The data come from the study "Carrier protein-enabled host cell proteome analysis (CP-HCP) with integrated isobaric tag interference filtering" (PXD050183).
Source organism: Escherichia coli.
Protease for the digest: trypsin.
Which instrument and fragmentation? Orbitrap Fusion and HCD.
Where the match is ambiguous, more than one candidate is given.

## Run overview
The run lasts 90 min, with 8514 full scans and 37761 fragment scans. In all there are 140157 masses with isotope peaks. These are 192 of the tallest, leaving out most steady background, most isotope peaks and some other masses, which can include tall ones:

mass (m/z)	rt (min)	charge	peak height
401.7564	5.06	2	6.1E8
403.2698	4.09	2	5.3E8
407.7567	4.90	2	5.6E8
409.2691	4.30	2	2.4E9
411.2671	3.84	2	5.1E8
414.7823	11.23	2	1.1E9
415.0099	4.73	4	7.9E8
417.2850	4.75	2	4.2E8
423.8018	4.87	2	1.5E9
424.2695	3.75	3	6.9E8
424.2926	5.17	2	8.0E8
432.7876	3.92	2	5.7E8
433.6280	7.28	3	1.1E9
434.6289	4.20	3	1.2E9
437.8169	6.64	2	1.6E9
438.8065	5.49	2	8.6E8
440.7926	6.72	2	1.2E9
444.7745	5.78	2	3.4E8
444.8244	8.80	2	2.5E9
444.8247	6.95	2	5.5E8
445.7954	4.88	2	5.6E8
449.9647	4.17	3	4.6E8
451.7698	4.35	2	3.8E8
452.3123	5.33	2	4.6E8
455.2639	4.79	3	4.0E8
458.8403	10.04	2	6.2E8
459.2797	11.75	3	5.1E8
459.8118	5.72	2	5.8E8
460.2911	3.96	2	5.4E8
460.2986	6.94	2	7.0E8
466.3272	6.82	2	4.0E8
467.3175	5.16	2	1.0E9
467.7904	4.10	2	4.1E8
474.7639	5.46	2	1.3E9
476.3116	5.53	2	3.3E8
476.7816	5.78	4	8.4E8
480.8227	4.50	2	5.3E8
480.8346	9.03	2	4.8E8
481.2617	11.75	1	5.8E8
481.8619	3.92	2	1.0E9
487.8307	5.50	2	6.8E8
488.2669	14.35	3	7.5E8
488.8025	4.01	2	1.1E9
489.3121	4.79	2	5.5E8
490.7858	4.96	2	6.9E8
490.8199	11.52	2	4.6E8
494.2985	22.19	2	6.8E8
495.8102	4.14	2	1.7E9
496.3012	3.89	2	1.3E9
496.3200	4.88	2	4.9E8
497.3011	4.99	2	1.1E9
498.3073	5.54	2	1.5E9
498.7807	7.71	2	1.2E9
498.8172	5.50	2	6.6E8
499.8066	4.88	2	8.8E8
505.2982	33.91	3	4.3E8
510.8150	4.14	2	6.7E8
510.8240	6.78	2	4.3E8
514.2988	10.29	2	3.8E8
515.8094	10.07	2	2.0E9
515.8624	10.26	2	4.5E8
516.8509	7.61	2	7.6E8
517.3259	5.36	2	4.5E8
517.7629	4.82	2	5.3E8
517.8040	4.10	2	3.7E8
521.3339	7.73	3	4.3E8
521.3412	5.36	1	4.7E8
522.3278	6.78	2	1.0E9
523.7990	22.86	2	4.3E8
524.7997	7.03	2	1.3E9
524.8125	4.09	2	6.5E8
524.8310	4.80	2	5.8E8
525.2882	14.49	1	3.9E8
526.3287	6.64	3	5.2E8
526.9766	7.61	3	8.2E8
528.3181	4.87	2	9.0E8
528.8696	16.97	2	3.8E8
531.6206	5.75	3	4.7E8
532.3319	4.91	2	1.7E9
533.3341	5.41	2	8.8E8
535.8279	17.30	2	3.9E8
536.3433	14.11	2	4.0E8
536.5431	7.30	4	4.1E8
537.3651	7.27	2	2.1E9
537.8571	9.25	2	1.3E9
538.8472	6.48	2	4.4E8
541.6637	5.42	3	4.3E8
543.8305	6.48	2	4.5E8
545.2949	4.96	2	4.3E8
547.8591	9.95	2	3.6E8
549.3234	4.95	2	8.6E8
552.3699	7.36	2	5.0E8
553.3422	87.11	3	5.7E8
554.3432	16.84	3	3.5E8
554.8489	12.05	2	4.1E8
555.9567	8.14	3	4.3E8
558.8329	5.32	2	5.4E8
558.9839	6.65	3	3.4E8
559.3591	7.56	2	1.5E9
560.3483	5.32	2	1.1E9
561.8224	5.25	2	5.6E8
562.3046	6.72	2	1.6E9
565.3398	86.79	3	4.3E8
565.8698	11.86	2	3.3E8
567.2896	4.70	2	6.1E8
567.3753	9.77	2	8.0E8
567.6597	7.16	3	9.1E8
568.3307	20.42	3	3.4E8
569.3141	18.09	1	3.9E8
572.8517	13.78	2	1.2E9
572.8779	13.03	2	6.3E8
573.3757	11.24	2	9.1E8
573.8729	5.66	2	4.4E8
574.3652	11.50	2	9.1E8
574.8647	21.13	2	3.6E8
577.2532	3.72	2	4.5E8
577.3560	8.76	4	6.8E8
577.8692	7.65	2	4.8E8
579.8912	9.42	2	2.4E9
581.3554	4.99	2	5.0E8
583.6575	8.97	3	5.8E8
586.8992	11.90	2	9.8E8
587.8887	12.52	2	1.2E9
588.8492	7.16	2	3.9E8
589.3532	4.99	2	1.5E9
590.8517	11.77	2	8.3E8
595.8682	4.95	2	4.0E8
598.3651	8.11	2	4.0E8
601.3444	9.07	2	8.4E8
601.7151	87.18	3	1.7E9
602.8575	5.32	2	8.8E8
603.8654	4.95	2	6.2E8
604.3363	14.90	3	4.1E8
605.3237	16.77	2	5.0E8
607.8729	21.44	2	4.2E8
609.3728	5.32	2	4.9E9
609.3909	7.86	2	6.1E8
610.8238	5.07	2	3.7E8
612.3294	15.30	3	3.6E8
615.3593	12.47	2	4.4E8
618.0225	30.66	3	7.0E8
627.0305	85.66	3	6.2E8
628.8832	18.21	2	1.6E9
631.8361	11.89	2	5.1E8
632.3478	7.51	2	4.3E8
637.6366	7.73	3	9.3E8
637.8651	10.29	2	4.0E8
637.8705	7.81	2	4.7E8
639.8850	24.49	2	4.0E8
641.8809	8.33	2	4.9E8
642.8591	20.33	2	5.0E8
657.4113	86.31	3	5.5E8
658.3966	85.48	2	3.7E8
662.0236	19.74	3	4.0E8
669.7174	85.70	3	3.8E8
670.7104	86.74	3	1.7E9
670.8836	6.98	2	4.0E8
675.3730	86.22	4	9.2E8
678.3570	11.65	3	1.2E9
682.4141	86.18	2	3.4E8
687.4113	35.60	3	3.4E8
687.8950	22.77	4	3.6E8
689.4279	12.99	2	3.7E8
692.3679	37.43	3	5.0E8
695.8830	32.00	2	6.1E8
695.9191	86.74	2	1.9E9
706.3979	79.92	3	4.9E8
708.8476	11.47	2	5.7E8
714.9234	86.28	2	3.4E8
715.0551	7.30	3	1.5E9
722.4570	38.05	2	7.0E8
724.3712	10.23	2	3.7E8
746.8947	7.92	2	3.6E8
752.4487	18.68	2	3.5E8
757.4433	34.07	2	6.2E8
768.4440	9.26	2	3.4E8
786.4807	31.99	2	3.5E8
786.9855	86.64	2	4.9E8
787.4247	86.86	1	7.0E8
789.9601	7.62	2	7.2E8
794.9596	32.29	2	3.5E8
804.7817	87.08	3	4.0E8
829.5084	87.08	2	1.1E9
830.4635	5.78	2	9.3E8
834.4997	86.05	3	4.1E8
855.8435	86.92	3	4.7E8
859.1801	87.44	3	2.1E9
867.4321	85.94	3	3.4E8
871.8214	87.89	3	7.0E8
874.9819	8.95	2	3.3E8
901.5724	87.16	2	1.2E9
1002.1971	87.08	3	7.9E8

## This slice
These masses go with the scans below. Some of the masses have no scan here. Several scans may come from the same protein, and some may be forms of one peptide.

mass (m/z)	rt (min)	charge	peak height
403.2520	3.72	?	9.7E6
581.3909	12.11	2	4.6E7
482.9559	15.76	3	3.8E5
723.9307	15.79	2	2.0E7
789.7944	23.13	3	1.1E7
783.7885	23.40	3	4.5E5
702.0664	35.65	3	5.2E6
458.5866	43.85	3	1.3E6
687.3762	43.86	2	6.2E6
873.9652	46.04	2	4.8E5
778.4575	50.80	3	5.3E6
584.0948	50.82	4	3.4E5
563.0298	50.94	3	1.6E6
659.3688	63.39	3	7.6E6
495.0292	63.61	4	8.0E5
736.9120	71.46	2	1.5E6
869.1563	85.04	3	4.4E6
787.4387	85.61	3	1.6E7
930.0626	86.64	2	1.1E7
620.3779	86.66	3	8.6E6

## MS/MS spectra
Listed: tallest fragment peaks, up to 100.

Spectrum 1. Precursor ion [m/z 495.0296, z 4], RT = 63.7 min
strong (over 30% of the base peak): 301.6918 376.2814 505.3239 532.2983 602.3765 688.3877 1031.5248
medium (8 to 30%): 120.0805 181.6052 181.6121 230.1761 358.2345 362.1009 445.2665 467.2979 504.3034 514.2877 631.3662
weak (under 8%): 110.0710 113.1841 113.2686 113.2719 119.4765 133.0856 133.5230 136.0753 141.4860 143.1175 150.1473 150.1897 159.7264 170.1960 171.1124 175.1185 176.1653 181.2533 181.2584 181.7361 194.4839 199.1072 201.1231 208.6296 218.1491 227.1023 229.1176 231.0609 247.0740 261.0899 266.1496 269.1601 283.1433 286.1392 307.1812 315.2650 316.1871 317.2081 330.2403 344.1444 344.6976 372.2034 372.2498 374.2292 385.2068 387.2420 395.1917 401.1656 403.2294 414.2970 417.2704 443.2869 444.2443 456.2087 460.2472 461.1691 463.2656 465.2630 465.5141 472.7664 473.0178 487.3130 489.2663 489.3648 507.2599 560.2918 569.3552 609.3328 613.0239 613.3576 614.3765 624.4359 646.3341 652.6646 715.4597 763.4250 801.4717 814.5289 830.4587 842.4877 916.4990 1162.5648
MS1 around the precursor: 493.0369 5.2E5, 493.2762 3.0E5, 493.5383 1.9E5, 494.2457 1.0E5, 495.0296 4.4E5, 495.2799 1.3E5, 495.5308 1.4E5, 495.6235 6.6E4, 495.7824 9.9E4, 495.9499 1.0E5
Peak identities: y1 376.2814; y2 505.3239; y3 602.3765; y3 2+ 301.6918; y4 715.4597; y4 2+ 358.2345; y5 814.5289; y14 2+ 830.4587; b1 317.2081; b2 374.2292; b3 445.2665; b4 532.2983; b5 631.3662; b6 688.3877; b7 801.4717; b8 916.4990; b9 1031.5248; b10 1162.5648; y2-H2O 487.3130; b4-H2O 514.2877; b5-H2O 613.3576; a3 417.2704; a4 504.3034; internal GI-CO 143.1175; internal GI 171.1124; internal DD 231.0609
Hits:
- [+229.1629]-SGASVGIDDMVIPEK[+229.1629] at M+1 (prob. 99%)

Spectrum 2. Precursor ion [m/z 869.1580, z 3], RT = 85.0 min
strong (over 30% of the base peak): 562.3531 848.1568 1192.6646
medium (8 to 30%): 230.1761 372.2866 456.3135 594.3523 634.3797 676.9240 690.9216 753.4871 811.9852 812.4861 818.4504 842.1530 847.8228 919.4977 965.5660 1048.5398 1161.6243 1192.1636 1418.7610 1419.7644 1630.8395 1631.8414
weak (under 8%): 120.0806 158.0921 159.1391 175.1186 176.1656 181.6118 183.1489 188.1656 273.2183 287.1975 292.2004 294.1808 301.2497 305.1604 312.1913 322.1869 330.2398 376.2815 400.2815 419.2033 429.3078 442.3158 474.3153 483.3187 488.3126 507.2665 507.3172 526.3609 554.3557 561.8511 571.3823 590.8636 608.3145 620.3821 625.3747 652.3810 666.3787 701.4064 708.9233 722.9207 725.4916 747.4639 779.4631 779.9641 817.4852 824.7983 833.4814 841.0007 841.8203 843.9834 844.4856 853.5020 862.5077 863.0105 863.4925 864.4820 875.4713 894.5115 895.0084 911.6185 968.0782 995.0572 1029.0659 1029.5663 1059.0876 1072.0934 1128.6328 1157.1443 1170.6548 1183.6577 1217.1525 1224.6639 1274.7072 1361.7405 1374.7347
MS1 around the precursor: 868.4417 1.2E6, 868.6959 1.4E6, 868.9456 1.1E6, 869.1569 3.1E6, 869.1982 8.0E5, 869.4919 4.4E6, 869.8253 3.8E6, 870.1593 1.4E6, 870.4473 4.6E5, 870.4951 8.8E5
Peak identities: y1 175.1186; y2 322.1869; y4 507.2665; y5 608.3145; y7 818.4504; y8 919.4977; y9 1048.5398; y10 1161.6243; y11 1274.7072; y12 1361.7405; y13 1418.7610; y15 1630.8395; b9 2+ 666.3787; b10 2+ 722.9207; b11 2+ 779.4631; b12 2+ 843.9834; y1-NH3 158.0921; y2-NH3 305.1604; y3-NH3 419.2033; b7-NH3 1170.6548; prec-CH4SO 3+ 847.8228; internal TPI-H2O 294.1808; internal TPI 312.1913; imm F 120.0806; b11 2+ iso1 779.9641; b12 2+ iso1 844.4856; y13 iso1 1419.7644; y15 iso1 1631.8414
Hits:
- [+229.1629]-GLM[+15.9949]AK[+229.1629]PDGSIIETPITANFR (prob. 99%)

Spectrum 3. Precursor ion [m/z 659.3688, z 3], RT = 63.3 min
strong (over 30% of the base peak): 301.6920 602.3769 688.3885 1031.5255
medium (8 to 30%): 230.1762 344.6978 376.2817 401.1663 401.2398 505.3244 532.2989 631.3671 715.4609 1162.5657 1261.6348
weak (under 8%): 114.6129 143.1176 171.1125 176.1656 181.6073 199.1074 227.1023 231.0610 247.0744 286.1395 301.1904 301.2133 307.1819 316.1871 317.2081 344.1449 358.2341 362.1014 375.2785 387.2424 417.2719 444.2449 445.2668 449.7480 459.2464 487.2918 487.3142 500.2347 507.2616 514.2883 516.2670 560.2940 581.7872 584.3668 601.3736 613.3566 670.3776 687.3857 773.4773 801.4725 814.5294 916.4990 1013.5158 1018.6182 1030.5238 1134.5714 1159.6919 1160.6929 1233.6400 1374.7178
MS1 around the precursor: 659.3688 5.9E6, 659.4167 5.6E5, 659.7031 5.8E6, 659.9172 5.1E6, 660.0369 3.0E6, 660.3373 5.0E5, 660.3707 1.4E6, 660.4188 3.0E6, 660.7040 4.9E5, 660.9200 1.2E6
Peak identities: y1 376.2817; y2 505.3244; y3 602.3769; y3 2+ 301.6920; y4 715.4609; y4 2+ 358.2341; y5 814.5294; b1 317.2081; b3 445.2668; b4 532.2989; b5 631.3671; b6 688.3885; b7 801.4725; b8 916.4990; b9 1031.5255; b10 1162.5657; b11 1261.6348; b12 1374.7178; y2-H2O 487.3142; y3-H2O 584.3668; b4-H2O 514.2883; b5-H2O 613.3566; b6-H2O 670.3776; b9-H2O 1013.5158; a3 417.2719; a7 773.4773; a10 1134.5714; a11 1233.6400; internal GI-CO 143.1176; internal GI 171.1125; internal PE-CO 199.1074; internal PE 227.1023; internal DD 231.0610; internal DM 247.0744; internal GID 286.1395
Hits:
- [+229.1629]-SGASVGIDDMVIPEK[+229.1629] (prob. 99%)

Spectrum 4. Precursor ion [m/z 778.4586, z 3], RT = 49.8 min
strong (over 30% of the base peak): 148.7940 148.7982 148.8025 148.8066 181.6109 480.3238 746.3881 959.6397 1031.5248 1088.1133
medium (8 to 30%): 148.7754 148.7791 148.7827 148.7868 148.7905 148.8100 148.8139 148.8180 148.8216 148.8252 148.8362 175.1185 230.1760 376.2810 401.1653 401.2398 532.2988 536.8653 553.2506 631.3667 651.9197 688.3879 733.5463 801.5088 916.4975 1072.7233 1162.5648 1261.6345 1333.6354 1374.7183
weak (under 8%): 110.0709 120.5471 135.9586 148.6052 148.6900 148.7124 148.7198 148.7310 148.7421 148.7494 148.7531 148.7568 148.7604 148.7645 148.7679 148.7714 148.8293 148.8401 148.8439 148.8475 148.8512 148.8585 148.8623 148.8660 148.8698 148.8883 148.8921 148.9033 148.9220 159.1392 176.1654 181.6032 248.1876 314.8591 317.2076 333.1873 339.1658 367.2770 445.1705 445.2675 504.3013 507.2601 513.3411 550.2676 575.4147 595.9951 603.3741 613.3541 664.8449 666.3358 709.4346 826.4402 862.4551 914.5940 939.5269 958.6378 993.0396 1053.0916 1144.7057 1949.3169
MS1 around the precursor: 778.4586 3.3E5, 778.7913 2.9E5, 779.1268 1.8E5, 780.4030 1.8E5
Compared with scan 3, the neutral mass is about 357.27 Da heavier. The peaks in common include that scan's b5, b6, b8, b9, b10, b11, b12 and y1. Shifted by that mass, divided by the ion's charge: scan 3's y3 to 959.6397 (y4 here), y3 2+ to 480.3238 (y4 2+ here), y4 to 1072.7233 (y5 here), y4 2+ to 536.8653 (y5 2+ here).
Peak identities: y1 376.2810; y2 733.5463; y2 2+ 367.2770; y4 959.6397; y4 2+ 480.3238; y5 1072.7233; y5 2+ 536.8653; y7 2+ 651.9197; y8 2+ 709.4346; b1 317.2076; b3 445.2675; b4 532.2988; b5 631.3667; b6 688.3879; b8 916.4975; b9 1031.5248; b10 1162.5648; b11 1261.6345; b12 1374.7183; b5-H2O 613.3541; a4 504.3013; a5 603.3741
Hits:
- [+229.1629]-SGASVGIDDMVIPEK[+229.1629]K[+229.1629] (prob. 99%)

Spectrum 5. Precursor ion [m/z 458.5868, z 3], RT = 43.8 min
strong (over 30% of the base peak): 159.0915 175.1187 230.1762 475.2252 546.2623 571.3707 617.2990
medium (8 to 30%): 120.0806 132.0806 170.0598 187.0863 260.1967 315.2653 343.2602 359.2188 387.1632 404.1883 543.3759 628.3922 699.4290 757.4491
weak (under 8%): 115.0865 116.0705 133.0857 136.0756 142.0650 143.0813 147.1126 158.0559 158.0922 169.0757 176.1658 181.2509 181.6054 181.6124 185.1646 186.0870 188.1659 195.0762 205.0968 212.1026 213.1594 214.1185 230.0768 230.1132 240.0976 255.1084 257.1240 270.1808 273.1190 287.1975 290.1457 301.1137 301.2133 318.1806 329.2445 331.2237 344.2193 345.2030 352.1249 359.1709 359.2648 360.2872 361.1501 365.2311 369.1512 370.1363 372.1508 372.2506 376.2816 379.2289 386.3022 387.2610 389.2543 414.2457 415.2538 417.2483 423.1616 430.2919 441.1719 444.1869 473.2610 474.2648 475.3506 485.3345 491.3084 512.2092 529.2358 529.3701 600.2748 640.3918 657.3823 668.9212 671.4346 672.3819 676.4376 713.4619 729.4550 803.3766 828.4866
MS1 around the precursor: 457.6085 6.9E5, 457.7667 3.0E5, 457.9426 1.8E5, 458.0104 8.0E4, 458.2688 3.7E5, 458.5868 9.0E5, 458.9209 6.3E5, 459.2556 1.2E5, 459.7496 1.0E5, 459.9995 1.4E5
Peak identities: y1 175.1187; y2 290.1457; y3 404.1883; y4 475.2252; y5 546.2623; y6 617.2990; y7 803.3766; b4 757.4491; b5 828.4866; y1-NH3 158.0922; y2-NH3 273.1190; y3-NH3 387.1632; y5-NH3 529.2358; y6-NH3 600.2748; internal AA-CO 115.0865; internal AA 143.0813; internal AN 186.0870; internal AAA 214.1185; internal ND 230.0768; internal AAN 257.1240; internal AND 301.1137; internal AAND 372.1508; imm W 159.0915
Hits:
- [+229.1629]-IDIWAAANDR (prob. 99%)

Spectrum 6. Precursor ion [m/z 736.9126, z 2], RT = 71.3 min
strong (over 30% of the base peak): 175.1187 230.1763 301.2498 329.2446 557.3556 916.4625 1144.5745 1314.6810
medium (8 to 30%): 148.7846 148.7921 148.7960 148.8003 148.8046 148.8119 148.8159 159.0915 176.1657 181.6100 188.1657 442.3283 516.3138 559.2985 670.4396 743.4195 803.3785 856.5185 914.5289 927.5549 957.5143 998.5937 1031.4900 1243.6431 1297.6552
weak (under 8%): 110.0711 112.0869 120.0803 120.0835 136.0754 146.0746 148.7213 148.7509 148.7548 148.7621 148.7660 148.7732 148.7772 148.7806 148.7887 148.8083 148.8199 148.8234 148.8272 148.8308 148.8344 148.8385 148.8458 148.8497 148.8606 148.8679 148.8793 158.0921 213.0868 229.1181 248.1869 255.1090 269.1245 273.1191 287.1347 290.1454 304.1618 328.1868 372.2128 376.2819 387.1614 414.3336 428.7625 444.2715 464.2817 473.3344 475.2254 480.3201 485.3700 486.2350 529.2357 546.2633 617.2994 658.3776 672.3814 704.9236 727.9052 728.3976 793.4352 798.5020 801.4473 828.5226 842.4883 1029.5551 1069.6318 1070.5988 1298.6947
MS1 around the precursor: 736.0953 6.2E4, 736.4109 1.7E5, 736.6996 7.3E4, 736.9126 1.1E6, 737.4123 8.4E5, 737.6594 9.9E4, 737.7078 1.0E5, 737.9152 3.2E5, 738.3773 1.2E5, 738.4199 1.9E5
Against scan 5, the neutral mass is about 99.07 Da heavier. The peaks in common include that scan's y1, y2, y4, y5, y6 and y7. Moved by the same mass: that scan's b4 to 856.5185 (b5 here), b5 to 927.5549 (b6 here).
Peak identities: y1 175.1187; y2 290.1454; y4 475.2254; y5 546.2633; y6 617.2994; y7 803.3785; y8 916.4625; y9 1031.4900; y10 1144.5745; b2 442.3283; b3 557.3556; b4 670.4396; b5 856.5185; b6 927.5549; b7 998.5937; b8 1069.6318; b10 1298.6947; y1-NH3 158.0921; y2-NH3 273.1191; y3-NH3 387.1614; y5-NH3 529.2357; a2 414.3336; a5 828.5226; prec-H2O 2+ 727.9052; prec-NH3 2+ 728.3976; internal DIWA 486.2350; imm R-NH3 112.0869; imm W 159.0915
Hits:
- [+229.1629]-VIDIWAAANDR (prob. 99%)

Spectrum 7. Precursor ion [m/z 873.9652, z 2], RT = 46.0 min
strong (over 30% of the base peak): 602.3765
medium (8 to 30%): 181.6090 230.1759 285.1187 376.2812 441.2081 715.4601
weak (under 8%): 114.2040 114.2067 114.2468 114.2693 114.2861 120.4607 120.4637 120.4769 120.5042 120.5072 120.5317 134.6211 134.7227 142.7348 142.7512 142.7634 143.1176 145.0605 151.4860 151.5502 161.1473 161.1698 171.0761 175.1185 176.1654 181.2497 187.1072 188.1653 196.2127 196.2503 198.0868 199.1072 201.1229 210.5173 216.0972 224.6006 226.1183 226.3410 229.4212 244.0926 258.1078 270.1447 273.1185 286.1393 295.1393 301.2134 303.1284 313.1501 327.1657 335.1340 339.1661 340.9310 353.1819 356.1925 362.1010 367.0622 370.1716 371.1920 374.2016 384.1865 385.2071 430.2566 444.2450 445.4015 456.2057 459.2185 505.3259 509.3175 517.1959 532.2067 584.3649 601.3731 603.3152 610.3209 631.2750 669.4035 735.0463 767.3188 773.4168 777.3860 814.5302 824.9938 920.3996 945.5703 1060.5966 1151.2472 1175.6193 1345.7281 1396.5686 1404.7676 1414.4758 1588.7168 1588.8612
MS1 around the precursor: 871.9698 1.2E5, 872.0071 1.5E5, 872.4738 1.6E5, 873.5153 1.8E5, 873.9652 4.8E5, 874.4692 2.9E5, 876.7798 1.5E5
Against scan 3, the neutral mass is about 229.17 Da lighter. Shared peaks include scan 3's y1, y2, y3, y4 and y5. Moved by the same mass: that scan's b3 to 216.0972, b4 to 303.1284, b6 to 459.2185.
Peak identities: y1 376.2812; y2 505.3259; y3 602.3765; y4 715.4601; y5 814.5302; y6 945.5703; y7 1060.5966; y8 1175.6193; y10 1345.7281; b2 145.0605; b3 216.0972; b4 303.1284; b6 459.2185; y3-H2O 584.3649; b3-H2O 198.0868; b4-H2O 285.1187; b5-H2O 384.1865; b6-H2O 441.2081; internal SV 187.1072; internal GID 286.1393; internal DDM 362.1010; internal VGID 385.2071
Hits:
- SGASVGIDDMVIPEK[+229.1629] (prob. 99%)

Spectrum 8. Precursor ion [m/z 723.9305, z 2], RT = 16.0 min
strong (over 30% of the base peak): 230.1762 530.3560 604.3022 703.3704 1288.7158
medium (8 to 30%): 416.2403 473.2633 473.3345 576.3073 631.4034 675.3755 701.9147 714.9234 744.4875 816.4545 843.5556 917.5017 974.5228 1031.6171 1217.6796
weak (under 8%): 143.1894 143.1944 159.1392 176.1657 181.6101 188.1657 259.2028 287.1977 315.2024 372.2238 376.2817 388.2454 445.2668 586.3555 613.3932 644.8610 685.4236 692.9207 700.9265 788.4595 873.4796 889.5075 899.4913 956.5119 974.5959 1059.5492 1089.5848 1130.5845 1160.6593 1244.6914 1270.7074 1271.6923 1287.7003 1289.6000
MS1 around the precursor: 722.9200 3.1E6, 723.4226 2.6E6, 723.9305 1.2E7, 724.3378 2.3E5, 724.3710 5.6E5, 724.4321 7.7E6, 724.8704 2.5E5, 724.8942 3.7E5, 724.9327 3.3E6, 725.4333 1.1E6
Peak identities: y1 376.2817; y2 473.3345; y3 530.3560; y4 631.4034; y5 744.4875; y6 843.5556; y7 974.5959; y8 1031.6171; y9 1160.6593; b1 287.1977; b2 416.2403; b3 473.2633; b4 604.3022; b5 703.3704; b6 816.4545; b7 917.5017; b8 974.5228; y4-H2O 613.3932; b7-H2O 899.4913; b8-H2O 956.5119; a1 259.2028; a2 388.2454; a3 445.2668; a4 576.3073; a5 675.3755; a6 788.4595; a7 889.5075; prec-H2O 2+ 714.9234
Hits:
- [+229.1629]-GEGMVLTGPK[+229.1629] (prob. 99%)

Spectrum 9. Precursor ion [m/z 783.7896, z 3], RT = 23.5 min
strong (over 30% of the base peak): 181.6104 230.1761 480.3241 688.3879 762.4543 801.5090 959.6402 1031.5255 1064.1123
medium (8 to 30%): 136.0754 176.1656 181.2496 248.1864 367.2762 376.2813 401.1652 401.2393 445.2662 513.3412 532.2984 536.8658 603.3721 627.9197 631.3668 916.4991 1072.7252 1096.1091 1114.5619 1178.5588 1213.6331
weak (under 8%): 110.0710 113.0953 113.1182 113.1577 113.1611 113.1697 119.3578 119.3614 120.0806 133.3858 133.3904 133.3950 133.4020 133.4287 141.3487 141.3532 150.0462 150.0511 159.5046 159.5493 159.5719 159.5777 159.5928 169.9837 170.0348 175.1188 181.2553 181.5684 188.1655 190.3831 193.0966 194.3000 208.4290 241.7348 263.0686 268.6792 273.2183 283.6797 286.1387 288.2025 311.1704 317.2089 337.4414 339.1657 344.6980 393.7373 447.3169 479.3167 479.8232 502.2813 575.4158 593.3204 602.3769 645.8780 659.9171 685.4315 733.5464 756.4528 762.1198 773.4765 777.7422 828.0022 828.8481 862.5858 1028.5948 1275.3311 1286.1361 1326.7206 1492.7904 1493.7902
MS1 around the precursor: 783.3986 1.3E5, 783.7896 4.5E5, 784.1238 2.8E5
Against scan 4, this peptide measures about 15.99 Da heavier. The peaks in common include scan 4's b9, y1, y2, y2 2+, y4, y4 2+, y5 and y5 2+. Moved by the same mass, divided by the ion's charge: scan 4's b10 to 1178.5588, y7 2+ to 659.9171.
Peak identities: y1 376.2813; y2 733.5464; y2 2+ 367.2762; y3 862.5858; y4 959.6402; y4 2+ 480.3241; y5 1072.7252; y5 2+ 536.8658; y7 2+ 659.9171; b1 317.2089; b3 445.2662; b4 532.2984; b5 631.3668; b6 688.3879; b8 916.4991; b9 1031.5255; b10 1178.5588; y7-CH4SO 2+ 627.9197; b11-CH4SO 1213.6331; b12-CH4SO 1326.7206; a5 603.3721; prec-CH4SO 3+ 762.4543
Hits:
- [+229.1629]-SGASVGIDDM[+15.9949]VIPEK[+229.1629]K[+229.1629] (prob. 99%)

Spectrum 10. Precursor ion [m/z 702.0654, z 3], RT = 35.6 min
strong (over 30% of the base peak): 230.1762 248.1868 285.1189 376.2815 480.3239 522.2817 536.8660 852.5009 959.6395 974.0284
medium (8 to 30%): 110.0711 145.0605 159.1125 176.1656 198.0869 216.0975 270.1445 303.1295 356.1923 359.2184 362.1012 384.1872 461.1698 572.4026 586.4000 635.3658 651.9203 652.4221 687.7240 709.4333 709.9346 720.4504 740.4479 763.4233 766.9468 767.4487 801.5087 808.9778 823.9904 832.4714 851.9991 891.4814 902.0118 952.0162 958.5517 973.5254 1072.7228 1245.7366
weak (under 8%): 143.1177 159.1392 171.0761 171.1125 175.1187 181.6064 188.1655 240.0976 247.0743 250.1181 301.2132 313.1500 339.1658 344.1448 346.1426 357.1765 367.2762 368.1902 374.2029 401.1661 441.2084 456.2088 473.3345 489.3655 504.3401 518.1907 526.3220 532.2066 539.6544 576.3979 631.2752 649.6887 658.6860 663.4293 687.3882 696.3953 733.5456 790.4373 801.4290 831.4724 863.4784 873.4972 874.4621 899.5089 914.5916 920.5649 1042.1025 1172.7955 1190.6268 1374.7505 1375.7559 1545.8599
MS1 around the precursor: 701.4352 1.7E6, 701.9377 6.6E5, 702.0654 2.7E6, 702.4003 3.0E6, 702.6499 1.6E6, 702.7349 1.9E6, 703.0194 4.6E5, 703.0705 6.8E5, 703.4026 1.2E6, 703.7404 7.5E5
Compared with scan 4, this peptide measures about 229.18 Da lighter. The peaks in common include that scan's y2, y2 2+, y4, y4 2+, y5, y5 2+, y7 2+ and y8 2+.
Peak identities: y1 376.2815; y2 733.5456; y2 2+ 367.2762; y4 959.6395; y4 2+ 480.3239; y5 1072.7228; y5 2+ 536.8660; y6 2+ 586.4000; y7 2+ 651.9203; y8 2+ 709.4333; y9 2+ 766.9468; y11 2+ 851.9991; b2 145.0605; b3 216.0975; b4 303.1295; b3-H2O 198.0869; b4-H2O 285.1189; b5-H2O 384.1872; b6-H2O 441.2084; prec-NH3 3+ 696.3953; y7 2+ iso1 652.4221; y8 2+ iso1 709.9346; y9 2+ iso1 767.4487
Hits:
- SGASVGIDDMVIPEK[+229.1629]K[+229.1629] (prob. 99%)

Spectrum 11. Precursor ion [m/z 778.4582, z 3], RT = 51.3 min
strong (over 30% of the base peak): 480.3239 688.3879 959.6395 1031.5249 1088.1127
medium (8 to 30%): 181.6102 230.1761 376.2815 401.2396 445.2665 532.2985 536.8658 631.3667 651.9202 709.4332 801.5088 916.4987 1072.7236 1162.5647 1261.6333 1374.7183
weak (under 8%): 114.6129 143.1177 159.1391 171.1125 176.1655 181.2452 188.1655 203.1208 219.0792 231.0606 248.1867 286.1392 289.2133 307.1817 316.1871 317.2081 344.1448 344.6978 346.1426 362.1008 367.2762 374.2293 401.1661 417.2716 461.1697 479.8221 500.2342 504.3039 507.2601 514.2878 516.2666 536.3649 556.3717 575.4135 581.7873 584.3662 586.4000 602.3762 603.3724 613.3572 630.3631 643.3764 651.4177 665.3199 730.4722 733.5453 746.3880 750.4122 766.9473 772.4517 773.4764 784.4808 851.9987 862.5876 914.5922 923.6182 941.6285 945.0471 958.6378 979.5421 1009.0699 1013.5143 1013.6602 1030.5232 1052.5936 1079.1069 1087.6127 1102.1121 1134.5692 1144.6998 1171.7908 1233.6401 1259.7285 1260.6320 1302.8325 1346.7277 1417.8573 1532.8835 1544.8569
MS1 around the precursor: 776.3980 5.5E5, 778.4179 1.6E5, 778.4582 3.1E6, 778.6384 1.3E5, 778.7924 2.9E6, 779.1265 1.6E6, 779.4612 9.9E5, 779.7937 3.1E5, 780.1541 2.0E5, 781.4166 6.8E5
The same precursor as scan 4, but 2 min later. Recurring here: that scan's y2, y2 2+, y4, y4 2+, y5, y5 2+, y7 2+ and y8 2+.
Peak identities: y1 376.2815; y2 733.5453; y2 2+ 367.2762; y3 862.5876; y4 959.6395; y4 2+ 480.3239; y5 1072.7236; y5 2+ 536.8658; y6 1171.7908; y6 2+ 586.4000; y7 1302.8325; y7 2+ 651.9202; y8 1417.8573; y8 2+ 709.4332; y9 1532.8835; y9 2+ 766.9473; y11 2+ 851.9987; y13 2+ 945.0471; y15 2+ 1009.0699; b1 317.2081; b2 374.2293; b3 445.2665; b4 532.2985; b5 631.3667; b6 688.3879; b8 916.4987; b9 1031.5249; b10 1162.5647; b11 1261.6333; b12 1374.7183; b15 2+ 979.5421; y4-H2O 941.6285; b4-H2O 514.2878; b5-H2O 613.3572; b9-H2O 1013.5143; a1 289.2133; a3 417.2716; a4 504.3039; a5 603.3724; a10 1134.5692; a11 1233.6401; a12 1346.7277; prec-H2O 3+ 772.4517; internal GI-CO 143.1177; internal GI 171.1125; internal PEK[+229.1629] 584.3662
Hits:
- [+229.1629]-SGASVGIDDMVIPEK[+229.1629]K[+229.1629] (prob. 99%)

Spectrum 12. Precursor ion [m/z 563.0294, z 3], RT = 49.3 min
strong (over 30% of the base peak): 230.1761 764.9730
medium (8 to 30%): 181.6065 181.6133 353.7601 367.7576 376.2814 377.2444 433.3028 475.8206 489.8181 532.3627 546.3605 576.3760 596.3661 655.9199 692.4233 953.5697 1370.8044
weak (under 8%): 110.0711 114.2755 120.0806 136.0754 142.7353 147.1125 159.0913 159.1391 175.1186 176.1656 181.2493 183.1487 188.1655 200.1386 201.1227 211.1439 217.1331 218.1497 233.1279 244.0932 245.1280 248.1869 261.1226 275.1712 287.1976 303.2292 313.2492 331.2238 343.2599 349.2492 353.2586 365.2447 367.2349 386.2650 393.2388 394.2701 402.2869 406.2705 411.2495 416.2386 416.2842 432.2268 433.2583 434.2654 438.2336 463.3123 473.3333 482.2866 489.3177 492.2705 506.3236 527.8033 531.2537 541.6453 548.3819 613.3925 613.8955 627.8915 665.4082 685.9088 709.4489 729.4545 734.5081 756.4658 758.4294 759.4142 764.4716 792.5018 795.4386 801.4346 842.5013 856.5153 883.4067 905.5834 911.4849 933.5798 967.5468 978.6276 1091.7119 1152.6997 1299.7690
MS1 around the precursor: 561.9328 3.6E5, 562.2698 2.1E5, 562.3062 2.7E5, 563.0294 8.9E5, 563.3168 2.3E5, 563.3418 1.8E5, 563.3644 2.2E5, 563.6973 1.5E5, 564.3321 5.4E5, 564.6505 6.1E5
Peak identities: y1 376.2814; y2 433.3028; y3 596.3661; y4 709.4489; y5 856.5153; y6 953.5697; y7 2+ 655.9199; b1 377.2444; b2 734.5081; b2 2+ 367.7576; b3 2+ 416.2842; b4 978.6276; b4 2+ 489.8181; b5 1091.7119; b5 2+ 546.3605; b6 2+ 627.8915; y4-NH3 692.4233; a1 349.2492; imm F 120.0806; imm Y 136.0754
Hits:
- [+229.1629]-FK[+229.1629]PFIYGK[+229.1629] (prob. 99%)

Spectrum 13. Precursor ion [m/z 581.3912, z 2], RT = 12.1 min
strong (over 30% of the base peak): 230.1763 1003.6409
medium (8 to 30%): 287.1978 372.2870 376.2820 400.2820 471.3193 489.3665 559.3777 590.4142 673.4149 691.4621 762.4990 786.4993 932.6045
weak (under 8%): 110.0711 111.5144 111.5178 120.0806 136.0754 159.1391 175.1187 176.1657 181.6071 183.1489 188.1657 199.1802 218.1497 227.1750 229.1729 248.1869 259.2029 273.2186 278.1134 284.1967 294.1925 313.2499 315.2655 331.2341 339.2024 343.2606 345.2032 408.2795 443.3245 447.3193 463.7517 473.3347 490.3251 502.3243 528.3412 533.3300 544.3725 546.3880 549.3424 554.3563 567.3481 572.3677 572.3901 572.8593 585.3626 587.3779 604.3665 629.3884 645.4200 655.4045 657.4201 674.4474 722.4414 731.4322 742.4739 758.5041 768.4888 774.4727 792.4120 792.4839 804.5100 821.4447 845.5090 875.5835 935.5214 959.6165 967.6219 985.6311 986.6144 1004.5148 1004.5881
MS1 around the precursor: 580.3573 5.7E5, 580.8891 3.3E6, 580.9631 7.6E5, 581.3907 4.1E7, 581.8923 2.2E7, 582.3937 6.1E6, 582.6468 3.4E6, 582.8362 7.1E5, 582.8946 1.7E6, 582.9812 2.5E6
Peak identities: y1 376.2820; y2 489.3665; y3 590.4142; y4 691.4621; y5 762.4990; y6 875.5835; b1 287.1978; b2 400.2820; b3 471.3193; b4 572.3677; b5 673.4149; b6 786.4993; b4-H2O 554.3563; b5-H2O 655.4045; b6-H2O 768.4888; a1 259.2029; a2 372.2870; a3 443.3245; a4 544.3725; a5 645.4200; a6 758.5041; prec-H2O 2+ 572.3901
Hits:
- [+229.1629]-GLATTIK[+229.1629] (prob. 99%)

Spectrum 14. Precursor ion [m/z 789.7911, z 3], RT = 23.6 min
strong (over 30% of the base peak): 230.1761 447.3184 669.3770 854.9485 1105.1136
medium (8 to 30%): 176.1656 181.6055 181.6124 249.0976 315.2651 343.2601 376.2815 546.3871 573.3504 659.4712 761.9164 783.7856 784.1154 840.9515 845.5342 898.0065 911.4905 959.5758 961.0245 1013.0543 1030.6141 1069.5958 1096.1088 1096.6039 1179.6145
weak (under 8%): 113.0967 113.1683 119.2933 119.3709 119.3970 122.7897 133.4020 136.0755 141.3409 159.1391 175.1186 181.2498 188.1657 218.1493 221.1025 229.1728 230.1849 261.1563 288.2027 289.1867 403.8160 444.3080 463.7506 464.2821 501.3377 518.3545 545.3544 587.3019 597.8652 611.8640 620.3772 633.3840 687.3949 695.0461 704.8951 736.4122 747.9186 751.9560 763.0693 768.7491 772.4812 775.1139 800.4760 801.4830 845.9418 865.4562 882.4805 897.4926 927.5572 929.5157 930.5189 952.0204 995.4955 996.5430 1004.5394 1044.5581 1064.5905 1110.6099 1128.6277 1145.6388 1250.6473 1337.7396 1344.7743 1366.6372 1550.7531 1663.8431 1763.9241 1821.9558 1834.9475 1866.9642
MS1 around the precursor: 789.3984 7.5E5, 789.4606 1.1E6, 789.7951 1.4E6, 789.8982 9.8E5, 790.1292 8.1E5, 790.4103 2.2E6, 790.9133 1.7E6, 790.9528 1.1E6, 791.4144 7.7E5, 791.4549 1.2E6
Peak identities: y1 376.2815; y2 447.3184; y3 546.3871; y4 659.4712; y6 845.5342; y7 959.5758; y8 1030.6141; y9 1145.6388; y10 2+ 751.9560; y12 2+ 898.0065; y14 2+ 1013.0543; b1 343.2601; b2 444.3080; b3 573.3504; b4 736.4122; b5 865.4562; b6 2+ 611.8640; b7 1337.7396; b7 2+ 669.3770; b8 2+ 704.8951; b9 2+ 761.9164; b11 2+ 854.9485; b12 1821.9558; b12 2+ 911.4905; b13 2+ 961.0245; b14 2+ 996.5430; y9-NH3 1128.6277; y14-NH3 2+ 1004.5394; b11-H2O 2+ 845.9418; b13-H2O 2+ 952.0204; a1 315.2651; a3 545.3544; prec-H2O 3+ 783.7856; prec-NH3 3+ 784.1154; imm Y 136.0755
Hits:
- [+229.1629]-ITEYEK[+229.1629]DANGELVAK[+229.1629] (prob. 99%)

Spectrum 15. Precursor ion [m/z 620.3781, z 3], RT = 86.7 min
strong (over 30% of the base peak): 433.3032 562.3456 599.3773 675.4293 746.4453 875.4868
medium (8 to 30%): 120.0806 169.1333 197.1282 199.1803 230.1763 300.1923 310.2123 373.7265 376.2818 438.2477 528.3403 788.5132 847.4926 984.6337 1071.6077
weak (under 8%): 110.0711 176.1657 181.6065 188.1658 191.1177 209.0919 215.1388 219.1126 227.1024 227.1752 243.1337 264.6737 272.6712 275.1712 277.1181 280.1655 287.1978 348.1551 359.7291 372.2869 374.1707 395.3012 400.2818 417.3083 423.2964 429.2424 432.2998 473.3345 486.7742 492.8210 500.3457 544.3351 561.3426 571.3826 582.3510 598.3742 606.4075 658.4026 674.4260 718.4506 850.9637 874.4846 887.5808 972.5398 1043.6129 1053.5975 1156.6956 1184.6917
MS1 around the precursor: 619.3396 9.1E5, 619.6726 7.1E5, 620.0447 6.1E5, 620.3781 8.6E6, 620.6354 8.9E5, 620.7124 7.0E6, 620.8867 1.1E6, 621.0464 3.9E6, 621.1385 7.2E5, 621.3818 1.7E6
Peak identities: y1 376.2818; y2 433.3032; y3 562.3456; y4 675.4293; y5 788.5132; y6 887.5808; y7 984.6337; y7 2+ 492.8210; b1 287.1978; b2 400.2818; b3 528.3403; b4 599.3773; b5 746.4453; b6 875.4868; b7 972.5398; b8 1071.6077; b9 1184.6917; y3-H2O 544.3351; y3-H2O 2+ 272.6712; y4-NH3 658.4026; b4-NH3 582.3510; b8-H2O 1053.5975; a2 372.2869; a3 500.3457; a4 571.3826; a5 718.4506; a6 847.4926; a8 1043.6129; a9 1156.6956; internal PV-CO 169.1333; internal AF-CO 191.1177; internal PV 197.1282; internal LI-CO 199.1803; internal EP-H2O 209.0919; internal IE-CO 215.1388; internal AF 219.1126; internal EP 227.1024; internal LI 227.1752; internal IE 243.1337; internal FE 277.1181; internal PVL 310.2123; internal AFE 348.1551; internal FEP 374.1707; internal PVLI 423.2964; imm F 120.0806
Hits:
- [+229.1629]-GIQAFEPVLIEGK[+229.1629] (prob. 99%)

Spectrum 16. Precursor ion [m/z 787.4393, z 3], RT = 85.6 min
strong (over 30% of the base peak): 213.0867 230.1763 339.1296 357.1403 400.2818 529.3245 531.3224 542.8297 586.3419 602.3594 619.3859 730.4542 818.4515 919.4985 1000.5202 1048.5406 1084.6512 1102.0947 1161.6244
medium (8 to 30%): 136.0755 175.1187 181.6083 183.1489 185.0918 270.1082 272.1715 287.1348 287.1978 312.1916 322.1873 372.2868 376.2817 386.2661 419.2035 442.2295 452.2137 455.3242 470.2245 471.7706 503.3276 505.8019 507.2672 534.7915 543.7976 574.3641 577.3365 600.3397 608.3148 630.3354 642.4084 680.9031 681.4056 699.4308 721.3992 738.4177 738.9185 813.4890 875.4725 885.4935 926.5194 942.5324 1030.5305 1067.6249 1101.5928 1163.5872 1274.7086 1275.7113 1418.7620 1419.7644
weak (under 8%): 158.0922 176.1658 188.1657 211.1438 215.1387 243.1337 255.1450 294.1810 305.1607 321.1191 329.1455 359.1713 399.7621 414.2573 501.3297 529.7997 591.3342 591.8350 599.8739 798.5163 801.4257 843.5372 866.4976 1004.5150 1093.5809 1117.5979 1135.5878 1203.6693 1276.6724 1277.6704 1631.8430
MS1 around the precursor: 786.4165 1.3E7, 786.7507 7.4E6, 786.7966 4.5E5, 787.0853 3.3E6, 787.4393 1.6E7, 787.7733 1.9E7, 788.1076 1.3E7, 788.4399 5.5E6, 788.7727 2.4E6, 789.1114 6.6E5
Relative to scan 2, this peptide measures about 245.16 Da lighter. Shared peaks include that scan's y4, y5, y7, y8, y9, y10, y11 and y13. Shifted by that mass, divided by the ion's charge: that scan's b9 2+ to 543.7976, b10 2+ to 600.3397.
Peak identities: y1 175.1187; y2 322.1873; y4 507.2672; y5 608.3148; y6 721.3992; y7 818.4515; y8 919.4985; y9 1048.5406; y10 1161.6244; y11 1274.7086; y13 1418.7620; b5 730.4542; b6 2+ 414.2573; b7 942.5324; b7 2+ 471.7706; b9 2+ 543.7976; b10 2+ 600.3397; b19 2+ 1093.5809; y1-NH3 158.0922; y2-NH3 305.1607; y3-NH3 419.2035; y7-NH3 801.4257; y9-H2O 1030.5305; b9-H2O 2+ 534.7915; b10-H2O 2+ 591.3342; internal PDG 270.1082; internal TAN 287.1348; internal TPI-H2O 294.1810; internal TPI 312.1916; internal PDGS 357.1403; internal PDGSI 470.2245; b10-H2O 2+ iso1 591.8350; y11 iso1 1275.7113; y13 iso1 1419.7644
Hits:
- GLMAK[+229.1629]PDGSIIETPITANFR (prob. 99%)

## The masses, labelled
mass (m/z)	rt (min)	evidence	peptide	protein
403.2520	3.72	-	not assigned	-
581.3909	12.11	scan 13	[+229.1629]-GLATTIK[+229.1629]	rpoC
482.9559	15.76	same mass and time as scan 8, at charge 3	[+229.1629]-GEGMVLTGPK[+229.1629]	rpoC
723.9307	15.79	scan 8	[+229.1629]-GEGMVLTGPK[+229.1629]	rpoC
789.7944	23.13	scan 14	[+229.1629]-ITEYEK[+229.1629]DANGELVAK[+229.1629]	rpoC
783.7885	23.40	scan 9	[+229.1629]-SGASVGIDDM[+15.9949]VIPEK[+229.1629]K[+229.1629]	rpoC
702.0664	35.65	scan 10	SGASVGIDDMVIPEK[+229.1629]K[+229.1629]	rpoC
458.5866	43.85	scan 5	[+229.1629]-IDIWAAANDR	rpoC
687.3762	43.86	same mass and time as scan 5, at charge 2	[+229.1629]-IDIWAAANDR	rpoC
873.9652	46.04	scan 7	SGASVGIDDMVIPEK[+229.1629]	rpoC
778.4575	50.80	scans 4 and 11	[+229.1629]-SGASVGIDDMVIPEK[+229.1629]K[+229.1629]	rpoC
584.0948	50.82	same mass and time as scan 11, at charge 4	[+229.1629]-SGASVGIDDMVIPEK[+229.1629]K[+229.1629]	rpoC
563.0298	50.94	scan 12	[+229.1629]-FK[+229.1629]PFIYGK[+229.1629]	rpoC
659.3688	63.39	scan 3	[+229.1629]-SGASVGIDDMVIPEK[+229.1629]	rpoC
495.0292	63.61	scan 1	[+229.1629]-SGASVGIDDMVIPEK[+229.1629] at M+1	rpoC
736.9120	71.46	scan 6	[+229.1629]-VIDIWAAANDR	rpoC
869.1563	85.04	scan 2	[+229.1629]-GLM[+15.9949]AK[+229.1629]PDGSIIETPITANFR	rpoC
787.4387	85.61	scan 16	GLMAK[+229.1629]PDGSIIETPITANFR	rpoC
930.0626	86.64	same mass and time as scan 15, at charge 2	[+229.1629]-GIQAFEPVLIEGK[+229.1629]	rpoC
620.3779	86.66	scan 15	[+229.1629]-GIQAFEPVLIEGK[+229.1629]	rpoC

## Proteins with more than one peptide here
- Scans 1, 2, 3, 4, 5, 6, 7, 8, 9, 10, 11, 12, 13, 14, 15 and 16: 10 peptides of DNA-directed RNA polymerase subunit beta' (rpoC, P0A8T8). These scans cover residues 377-384, 389-395, 433-445, 522-531, 552-566, 635-650, 682-692 and 745-764 of its 1407 residues.